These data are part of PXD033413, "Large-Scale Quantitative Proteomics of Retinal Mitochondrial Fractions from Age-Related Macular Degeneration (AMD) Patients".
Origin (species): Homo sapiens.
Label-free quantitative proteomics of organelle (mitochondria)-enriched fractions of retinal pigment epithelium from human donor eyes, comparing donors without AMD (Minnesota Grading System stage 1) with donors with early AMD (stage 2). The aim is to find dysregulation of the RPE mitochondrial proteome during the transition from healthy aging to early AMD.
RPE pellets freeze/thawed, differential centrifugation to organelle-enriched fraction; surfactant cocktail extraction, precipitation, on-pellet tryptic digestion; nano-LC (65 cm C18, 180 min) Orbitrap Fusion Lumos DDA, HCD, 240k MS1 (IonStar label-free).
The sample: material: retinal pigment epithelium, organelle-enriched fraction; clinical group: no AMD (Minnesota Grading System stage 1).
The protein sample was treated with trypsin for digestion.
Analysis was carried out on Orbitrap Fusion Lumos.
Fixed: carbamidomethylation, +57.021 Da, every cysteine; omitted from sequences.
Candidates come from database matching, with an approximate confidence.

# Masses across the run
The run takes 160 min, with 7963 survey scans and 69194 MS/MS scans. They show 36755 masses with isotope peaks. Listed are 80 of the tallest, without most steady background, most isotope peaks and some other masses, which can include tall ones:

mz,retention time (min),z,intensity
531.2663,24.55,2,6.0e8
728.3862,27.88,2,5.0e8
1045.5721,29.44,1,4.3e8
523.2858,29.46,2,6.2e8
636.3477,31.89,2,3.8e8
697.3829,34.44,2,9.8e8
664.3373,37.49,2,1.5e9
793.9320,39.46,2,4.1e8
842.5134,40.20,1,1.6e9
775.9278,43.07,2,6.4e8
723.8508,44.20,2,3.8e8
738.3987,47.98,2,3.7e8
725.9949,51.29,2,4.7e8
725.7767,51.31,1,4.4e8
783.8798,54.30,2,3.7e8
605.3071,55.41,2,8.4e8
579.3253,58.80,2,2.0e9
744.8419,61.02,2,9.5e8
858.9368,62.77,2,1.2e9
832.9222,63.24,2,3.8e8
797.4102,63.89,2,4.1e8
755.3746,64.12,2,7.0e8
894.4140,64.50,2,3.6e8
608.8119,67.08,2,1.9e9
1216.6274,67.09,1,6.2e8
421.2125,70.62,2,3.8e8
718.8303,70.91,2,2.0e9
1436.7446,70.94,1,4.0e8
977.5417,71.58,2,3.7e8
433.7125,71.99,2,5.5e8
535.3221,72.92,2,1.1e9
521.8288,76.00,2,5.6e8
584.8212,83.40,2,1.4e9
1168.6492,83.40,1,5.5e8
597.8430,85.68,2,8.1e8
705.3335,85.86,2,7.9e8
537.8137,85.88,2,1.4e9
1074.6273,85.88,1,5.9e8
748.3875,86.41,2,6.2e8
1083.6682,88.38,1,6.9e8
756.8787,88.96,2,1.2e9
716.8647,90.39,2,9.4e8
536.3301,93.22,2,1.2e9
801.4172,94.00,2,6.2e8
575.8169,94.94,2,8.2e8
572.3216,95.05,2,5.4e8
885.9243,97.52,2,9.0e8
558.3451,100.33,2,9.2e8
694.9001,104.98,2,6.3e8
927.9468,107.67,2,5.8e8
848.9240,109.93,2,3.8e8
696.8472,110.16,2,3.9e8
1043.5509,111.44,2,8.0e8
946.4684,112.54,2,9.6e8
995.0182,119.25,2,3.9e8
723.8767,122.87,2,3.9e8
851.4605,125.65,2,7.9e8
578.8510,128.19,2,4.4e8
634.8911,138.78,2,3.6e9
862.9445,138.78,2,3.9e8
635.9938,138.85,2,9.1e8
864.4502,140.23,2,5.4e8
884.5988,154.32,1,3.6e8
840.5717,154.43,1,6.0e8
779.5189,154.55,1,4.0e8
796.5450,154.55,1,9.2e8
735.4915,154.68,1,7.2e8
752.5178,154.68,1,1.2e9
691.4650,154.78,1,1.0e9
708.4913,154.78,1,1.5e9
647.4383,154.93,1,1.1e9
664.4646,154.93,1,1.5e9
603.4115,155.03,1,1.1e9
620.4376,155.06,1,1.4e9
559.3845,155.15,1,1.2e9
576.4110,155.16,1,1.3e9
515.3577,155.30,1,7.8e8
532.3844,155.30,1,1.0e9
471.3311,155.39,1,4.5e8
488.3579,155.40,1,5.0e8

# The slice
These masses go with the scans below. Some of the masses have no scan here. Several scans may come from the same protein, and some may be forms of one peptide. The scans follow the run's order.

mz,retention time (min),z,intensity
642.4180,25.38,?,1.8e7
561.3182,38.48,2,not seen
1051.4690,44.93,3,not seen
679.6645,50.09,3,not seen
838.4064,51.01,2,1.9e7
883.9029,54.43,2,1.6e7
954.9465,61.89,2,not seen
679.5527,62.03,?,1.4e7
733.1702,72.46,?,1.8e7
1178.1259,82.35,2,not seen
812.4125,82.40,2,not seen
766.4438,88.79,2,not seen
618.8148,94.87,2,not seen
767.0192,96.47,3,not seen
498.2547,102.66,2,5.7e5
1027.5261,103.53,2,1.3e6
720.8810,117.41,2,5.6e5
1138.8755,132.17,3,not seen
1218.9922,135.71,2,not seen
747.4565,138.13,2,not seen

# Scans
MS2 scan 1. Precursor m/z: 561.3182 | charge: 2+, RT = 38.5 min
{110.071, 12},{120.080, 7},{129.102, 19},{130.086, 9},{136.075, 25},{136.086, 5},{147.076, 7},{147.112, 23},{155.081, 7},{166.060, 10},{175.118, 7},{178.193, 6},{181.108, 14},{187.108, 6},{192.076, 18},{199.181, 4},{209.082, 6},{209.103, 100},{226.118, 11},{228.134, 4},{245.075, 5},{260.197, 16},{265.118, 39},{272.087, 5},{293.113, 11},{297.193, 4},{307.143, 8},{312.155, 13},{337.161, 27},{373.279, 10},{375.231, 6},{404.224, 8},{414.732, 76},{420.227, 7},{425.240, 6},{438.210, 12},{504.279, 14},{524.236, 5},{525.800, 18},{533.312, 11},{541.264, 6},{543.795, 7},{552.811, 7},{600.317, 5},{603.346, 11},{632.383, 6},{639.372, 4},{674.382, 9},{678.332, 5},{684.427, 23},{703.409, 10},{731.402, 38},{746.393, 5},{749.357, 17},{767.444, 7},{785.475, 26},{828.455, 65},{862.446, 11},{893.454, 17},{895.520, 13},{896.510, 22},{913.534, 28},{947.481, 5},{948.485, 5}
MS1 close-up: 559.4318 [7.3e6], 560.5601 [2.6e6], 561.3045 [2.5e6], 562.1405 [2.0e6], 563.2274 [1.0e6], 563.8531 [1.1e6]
Assigned peaks: y1 at 147.112, y2 at 260.197, y3 at 373.279, y6 at 684.427, y7 at 785.475, y8 at 913.534, y9^2 at 525.800, b2 at 209.103, b3 at 337.161, b4 at 438.210, b7 at 749.357, b8 at 862.446, y1-H2O at 129.102, y1-NH3 at 130.086, y8-H2O at 895.520, y8-NH3 at 896.510, a2 at 181.108, precursor-NH3^2 at 552.811, int(PVD) at 312.155, int(PVDI) at 425.240, immonium H at 110.071
Putative peptide: AHQTPVDILK (confidence 0.99)

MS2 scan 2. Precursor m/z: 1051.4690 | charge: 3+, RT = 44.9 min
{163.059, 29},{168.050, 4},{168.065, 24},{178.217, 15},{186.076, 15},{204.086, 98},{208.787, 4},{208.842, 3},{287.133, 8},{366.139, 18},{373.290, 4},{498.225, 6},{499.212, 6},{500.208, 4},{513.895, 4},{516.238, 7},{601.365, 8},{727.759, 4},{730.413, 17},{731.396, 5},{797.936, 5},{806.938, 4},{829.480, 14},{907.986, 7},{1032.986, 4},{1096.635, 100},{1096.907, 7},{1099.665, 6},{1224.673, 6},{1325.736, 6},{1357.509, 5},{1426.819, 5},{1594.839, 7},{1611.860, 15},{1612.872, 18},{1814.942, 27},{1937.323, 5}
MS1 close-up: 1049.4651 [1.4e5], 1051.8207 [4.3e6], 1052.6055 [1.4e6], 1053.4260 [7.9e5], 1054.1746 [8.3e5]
Assigned peaks: y6 at 601.365, y7 at 730.413, y8 at 829.480, y11 at 1096.635, y12 at 1224.673, y13 at 1325.736, b3 at 287.133, b5 at 516.238, b5-H2O at 498.225, b5-NH3 at 499.212, HexNAc-2H2O at 168.065, HexNAc-H2O at 186.076, HexNAc at 204.086, HexHexNAc at 366.139, Y1^2 at 907.986, Y0 at 1611.860, Y1 at 1814.942, Y0 13C at 1612.872
Putative peptide: AN(HexNAc2Hex7)TTQPGIVEGGQVLK (confidence 0.90)

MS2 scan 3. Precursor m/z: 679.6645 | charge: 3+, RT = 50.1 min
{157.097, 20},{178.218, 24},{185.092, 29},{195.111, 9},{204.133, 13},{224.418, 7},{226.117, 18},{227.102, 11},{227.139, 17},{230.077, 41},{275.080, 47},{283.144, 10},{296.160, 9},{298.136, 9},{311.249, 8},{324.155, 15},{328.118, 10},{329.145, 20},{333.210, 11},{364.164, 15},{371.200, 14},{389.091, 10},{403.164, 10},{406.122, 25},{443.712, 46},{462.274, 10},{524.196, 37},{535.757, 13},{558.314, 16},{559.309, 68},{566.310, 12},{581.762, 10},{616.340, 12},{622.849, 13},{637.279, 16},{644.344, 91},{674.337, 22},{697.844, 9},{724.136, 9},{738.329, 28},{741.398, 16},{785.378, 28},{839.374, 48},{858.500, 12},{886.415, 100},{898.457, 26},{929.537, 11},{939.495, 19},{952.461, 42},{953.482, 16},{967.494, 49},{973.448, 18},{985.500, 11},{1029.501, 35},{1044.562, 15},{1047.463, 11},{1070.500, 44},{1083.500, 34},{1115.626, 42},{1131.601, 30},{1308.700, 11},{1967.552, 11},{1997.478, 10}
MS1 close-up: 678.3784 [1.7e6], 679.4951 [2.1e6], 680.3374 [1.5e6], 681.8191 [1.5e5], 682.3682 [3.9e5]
Assigned peaks: y3 at 333.210, y5 at 559.309, y6 at 674.337, y8 at 886.415, y8^2 at 443.712, y9 at 973.448, y10 at 1070.500, y10^2 at 535.757, b5 at 644.344, b6 at 741.398, b6^2 at 371.200, b8 at 967.494, a8 at 939.495, int(PPE) at 324.155, int(LEC) at 403.164
Putative peptide: KLECLPPEPSPDDPESVK (confidence 0.90)

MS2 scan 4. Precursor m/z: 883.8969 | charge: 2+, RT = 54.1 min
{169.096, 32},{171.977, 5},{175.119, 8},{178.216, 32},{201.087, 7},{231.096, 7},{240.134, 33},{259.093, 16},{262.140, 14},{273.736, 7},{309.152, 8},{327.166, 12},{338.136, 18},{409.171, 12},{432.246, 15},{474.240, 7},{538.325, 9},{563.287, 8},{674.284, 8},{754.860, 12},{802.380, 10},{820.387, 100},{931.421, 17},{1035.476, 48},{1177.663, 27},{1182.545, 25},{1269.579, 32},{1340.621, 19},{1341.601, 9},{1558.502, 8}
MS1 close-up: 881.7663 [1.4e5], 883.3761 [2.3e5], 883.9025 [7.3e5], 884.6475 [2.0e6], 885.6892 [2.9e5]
Assigned peaks: no ion series assigned
Putative peptide: unidentified

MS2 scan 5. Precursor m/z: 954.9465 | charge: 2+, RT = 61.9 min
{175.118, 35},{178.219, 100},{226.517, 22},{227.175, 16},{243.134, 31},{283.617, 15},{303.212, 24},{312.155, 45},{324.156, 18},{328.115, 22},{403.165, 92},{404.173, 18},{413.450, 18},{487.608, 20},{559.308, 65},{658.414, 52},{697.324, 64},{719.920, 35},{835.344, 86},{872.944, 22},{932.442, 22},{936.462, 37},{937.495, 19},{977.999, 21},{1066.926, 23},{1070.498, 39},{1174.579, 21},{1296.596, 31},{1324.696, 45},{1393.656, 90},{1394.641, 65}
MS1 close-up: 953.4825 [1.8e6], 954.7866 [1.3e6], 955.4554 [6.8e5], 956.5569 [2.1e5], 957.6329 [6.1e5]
Assigned peaks: y5 at 559.308, y10 at 1070.498, y12 at 1296.596, y13 at 1393.656, y13^2 at 697.324, b2 at 243.134, b3 at 403.165, int(PPE) at 324.156, int(PDD) at 328.115
Putative peptide: LECLPPEPSPDDPESVK (confidence 0.90)

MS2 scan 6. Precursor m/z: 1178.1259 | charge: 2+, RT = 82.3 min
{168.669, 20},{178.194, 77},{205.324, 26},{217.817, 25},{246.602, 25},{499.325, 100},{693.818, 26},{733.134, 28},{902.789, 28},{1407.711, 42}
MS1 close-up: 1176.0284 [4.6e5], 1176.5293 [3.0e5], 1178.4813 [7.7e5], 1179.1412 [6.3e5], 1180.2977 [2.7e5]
Assigned peaks: y5 at 499.325, b13 at 1407.711
Putative peptide: ALEGCSPDHTIILLAHQPLAAK (confidence 0.60)

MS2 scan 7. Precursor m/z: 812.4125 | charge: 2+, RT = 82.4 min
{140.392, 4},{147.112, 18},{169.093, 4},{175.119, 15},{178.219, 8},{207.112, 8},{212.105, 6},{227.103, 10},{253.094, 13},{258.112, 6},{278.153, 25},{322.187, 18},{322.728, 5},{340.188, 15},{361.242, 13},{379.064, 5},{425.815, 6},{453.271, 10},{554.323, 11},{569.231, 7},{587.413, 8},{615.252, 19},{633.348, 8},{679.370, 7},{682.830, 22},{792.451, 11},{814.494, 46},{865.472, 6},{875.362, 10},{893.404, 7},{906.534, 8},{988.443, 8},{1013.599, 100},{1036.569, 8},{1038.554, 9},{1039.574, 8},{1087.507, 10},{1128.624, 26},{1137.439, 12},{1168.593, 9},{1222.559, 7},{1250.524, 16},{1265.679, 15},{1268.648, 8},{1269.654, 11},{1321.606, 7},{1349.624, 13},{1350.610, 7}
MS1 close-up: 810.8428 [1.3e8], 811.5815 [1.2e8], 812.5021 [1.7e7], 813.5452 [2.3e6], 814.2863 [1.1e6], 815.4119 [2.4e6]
Assigned peaks: no ion series assigned
Putative peptide: unidentified

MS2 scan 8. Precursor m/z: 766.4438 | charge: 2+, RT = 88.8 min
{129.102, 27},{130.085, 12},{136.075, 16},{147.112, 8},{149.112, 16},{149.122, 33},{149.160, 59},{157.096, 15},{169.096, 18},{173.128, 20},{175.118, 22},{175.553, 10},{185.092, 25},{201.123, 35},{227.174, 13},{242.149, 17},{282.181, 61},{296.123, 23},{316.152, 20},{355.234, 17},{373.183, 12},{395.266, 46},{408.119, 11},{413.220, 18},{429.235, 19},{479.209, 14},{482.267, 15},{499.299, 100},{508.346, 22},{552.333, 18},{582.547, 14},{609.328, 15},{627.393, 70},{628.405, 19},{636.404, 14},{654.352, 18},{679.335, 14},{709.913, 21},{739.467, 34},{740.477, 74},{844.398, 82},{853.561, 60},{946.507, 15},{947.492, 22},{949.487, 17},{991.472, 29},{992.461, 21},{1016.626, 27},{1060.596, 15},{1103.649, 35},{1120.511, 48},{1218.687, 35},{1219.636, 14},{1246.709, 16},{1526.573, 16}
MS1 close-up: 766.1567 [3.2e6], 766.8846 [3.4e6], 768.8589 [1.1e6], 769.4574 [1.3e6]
Assigned peaks: y1 at 175.118, y4 at 499.299, y5 at 627.393, y6 at 740.477, y7 at 853.561, y8 at 1016.626, y9 at 1103.649, y9^2 at 552.333, y10 at 1218.687, y12^2 at 709.913, b2 at 201.123, b4 at 429.235, b6 at 679.335, y4-NH3 at 482.267, a2 at 173.128, int(SLD) at 316.152, immonium Y at 136.075
Putative peptide: LSLDSYLLKPVQR (confidence 0.99)

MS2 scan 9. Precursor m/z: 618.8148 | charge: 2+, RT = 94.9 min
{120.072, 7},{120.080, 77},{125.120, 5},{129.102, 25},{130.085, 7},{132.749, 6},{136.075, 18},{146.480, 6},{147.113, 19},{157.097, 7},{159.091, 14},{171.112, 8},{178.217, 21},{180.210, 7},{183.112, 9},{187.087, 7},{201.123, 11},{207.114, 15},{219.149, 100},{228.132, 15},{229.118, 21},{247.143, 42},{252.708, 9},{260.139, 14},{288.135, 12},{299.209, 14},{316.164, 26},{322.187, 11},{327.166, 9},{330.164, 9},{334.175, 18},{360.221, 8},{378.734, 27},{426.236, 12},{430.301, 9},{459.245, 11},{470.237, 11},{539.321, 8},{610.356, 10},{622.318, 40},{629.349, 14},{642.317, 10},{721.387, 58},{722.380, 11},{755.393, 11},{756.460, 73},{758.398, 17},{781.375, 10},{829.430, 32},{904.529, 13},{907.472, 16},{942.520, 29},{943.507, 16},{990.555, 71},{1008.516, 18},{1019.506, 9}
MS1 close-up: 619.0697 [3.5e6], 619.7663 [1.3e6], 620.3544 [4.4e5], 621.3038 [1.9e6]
Assigned peaks: y1 at 147.113, y3 at 360.221, y5 at 622.318, y6 at 721.387, y7 at 907.472, y8 at 1008.516, b2 at 229.118, b3 at 330.164, y1-H2O at 129.102, y1-NH3 at 130.085, a2 at 201.123, immonium F at 120.080, immonium W at 159.091
Putative peptide: LDTWVFDNVK (confidence 0.99)
Another precursor seems to contribute: FVSFPTQVLAK (2+, m/z 618.85): b2 at 247.143, b3 at 334.175, y4 at 430.301, y7 at 756.460, y9 at 990.555

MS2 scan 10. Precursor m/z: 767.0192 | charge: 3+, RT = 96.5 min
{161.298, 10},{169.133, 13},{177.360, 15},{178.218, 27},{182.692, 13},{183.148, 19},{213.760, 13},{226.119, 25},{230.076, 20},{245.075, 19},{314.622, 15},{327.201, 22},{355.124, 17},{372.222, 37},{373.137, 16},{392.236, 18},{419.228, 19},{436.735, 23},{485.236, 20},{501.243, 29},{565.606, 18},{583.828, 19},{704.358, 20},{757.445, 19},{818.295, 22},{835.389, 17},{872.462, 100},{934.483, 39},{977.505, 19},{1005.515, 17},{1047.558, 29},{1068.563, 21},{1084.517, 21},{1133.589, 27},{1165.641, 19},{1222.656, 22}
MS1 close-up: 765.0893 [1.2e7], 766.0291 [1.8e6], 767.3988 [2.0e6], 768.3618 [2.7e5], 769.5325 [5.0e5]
Assigned peaks: y3 at 372.222, y7 at 872.462, y7^2 at 436.735, y9 at 1068.563, y10 at 1165.641, y11 at 1222.656, b7 at 818.295, int(DEQ-H2O) at 355.124, int(DEQ) at 373.137, int(PQFQ) at 501.243
Putative peptide: (ac)-MDEQSQGMQGPPVPQFQPQK (confidence 0.90)

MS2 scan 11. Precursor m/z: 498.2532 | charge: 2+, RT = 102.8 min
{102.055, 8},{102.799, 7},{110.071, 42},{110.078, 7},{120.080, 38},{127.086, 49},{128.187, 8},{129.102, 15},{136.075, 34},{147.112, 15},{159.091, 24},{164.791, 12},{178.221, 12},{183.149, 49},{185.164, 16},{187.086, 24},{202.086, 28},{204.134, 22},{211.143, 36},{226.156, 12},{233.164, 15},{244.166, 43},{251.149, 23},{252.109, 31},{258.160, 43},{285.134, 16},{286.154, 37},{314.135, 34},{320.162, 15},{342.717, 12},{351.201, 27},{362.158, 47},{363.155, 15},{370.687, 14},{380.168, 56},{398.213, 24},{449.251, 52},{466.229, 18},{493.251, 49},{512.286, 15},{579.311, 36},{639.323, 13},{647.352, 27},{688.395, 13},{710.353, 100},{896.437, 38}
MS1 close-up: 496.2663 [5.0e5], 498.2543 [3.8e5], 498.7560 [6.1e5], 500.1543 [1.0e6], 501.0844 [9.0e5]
Assigned peaks: y1 at 147.112, y2 at 204.134, y3 at 351.201, y4 at 466.229, y5 at 579.311, y6 at 710.353, y7 at 896.437, b2 at 286.154, y1-H2O at 129.102, a2 at 258.160, immonium F at 120.080, immonium W at 159.091
Putative peptide: VWMIDFGK (confidence 0.99)

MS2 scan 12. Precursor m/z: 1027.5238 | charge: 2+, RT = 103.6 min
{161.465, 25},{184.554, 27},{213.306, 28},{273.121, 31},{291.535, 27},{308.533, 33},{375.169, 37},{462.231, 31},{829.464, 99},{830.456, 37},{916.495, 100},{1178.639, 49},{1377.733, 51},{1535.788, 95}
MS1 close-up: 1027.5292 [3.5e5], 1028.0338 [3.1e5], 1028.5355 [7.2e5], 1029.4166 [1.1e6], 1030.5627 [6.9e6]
Assigned peaks: y7 at 829.464, y8 at 916.495, y10 at 1178.639, y12 at 1377.733, y14 at 1535.788, b3 at 273.121
Putative peptide: ANSFVGTAQYVSPELLTEK (confidence 0.90)

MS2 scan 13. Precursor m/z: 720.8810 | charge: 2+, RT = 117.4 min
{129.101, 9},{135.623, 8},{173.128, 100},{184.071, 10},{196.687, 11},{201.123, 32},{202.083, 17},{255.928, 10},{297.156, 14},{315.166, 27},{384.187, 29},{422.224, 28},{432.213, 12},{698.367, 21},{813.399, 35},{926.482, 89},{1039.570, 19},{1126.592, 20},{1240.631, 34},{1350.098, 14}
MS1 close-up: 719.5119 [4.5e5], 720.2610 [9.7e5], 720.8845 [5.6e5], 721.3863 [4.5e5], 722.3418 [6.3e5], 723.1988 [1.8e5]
Assigned peaks: y4 at 422.224, y6 at 698.367, y7 at 813.399, y8 at 926.482, y9 at 1039.570, y10 at 1126.592, y11 at 1240.631, b2 at 201.123, b3 at 315.166, y1-H2O at 129.101, b3-H2O at 297.156, b4-H2O at 384.187, a2 at 173.128, int(NS-H2O) at 184.071, int(NS) at 202.083
Putative peptide: SINSILDYISTSK (confidence 0.99)

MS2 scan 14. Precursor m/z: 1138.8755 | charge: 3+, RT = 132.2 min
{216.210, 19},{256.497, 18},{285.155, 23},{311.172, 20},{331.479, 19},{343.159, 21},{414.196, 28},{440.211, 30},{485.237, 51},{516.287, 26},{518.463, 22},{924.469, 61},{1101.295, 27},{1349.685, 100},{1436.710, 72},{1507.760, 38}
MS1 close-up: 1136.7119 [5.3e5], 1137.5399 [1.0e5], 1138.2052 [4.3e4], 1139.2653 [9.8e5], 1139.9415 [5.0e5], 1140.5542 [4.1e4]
Assigned peaks: y5 at 516.287, y8 at 924.469, y12 at 1349.685, y13 at 1436.710, y14 at 1507.760, b4 at 343.159, b5 at 414.196, b6 at 485.237, int(ANV) at 285.155, int(AAAP) at 311.172
Putative peptide: AEAAAAPAAASGPNQM(ox)SFTFASPTQVFFNGANVR (confidence 0.55)

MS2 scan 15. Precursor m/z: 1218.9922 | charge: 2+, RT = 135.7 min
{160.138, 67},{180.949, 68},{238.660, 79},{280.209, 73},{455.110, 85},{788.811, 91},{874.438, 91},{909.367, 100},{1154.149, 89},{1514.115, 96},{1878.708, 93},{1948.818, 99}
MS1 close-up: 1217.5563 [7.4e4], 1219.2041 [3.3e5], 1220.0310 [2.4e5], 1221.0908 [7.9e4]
Assigned peaks: y7 at 909.367
Putative peptide: YNQMDDLLADFDSPCVMDCK (confidence 0.60)

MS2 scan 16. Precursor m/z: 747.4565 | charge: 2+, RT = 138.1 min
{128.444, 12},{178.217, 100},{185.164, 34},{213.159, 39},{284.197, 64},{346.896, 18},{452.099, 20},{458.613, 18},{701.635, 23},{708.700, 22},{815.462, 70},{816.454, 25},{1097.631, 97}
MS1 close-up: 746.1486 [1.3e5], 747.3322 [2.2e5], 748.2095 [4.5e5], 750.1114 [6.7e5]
Assigned peaks: y7 at 815.462, y10 at 1097.631, b2 at 213.159, b3 at 284.197, a2 at 185.164
Putative peptide: VLALPGKPPFLTQL (confidence 0.90)

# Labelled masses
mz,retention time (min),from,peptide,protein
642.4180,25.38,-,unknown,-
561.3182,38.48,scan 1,AHQTPVDILK,PLCE1
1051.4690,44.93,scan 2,AN(HexNAc2Hex7)TTQPGIVEGGQVLK,ITGAV
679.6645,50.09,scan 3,KLECLPPEPSPDDPESVK,FAF2
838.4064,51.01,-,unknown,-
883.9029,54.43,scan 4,unknown,-
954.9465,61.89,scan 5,LECLPPEPSPDDPESVK,FAF2
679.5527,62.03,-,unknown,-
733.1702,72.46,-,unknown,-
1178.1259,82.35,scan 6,ALEGCSPDHTIILLAHQPLAAK (uncertain),"TMPPE, if the peptide is right"
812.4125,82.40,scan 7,unknown,-
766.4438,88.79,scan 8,LSLDSYLLKPVQR,MCF2L
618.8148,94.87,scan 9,LDTWVFDNVK,PIGN
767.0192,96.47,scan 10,(ac)-MDEQSQGMQGPPVPQFQPQK,NEK7
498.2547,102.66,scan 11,VWMIDFGK,ITPKB (or a close relative)
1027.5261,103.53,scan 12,ANSFVGTAQYVSPELLTEK,PDPK1 (or a close relative)
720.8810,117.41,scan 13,SINSILDYISTSK,COPS2
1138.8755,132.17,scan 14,AEAAAAPAAASGPNQM(ox)SFTFASPTQVFFNGANVR (uncertain),"ATP5F1D, if the peptide is right"
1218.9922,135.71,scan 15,YNQMDDLLADFDSPCVMDCK (uncertain),"ITPKB, if the peptide is right"
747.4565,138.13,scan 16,VLALPGKPPFLTQL,PRKCB

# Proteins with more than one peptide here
- Scans 3 and 5: 2 peptides of FAS-associated factor 2 (FAF2, Q96CS3). These scans cover residues 346-363 of its 445 residues.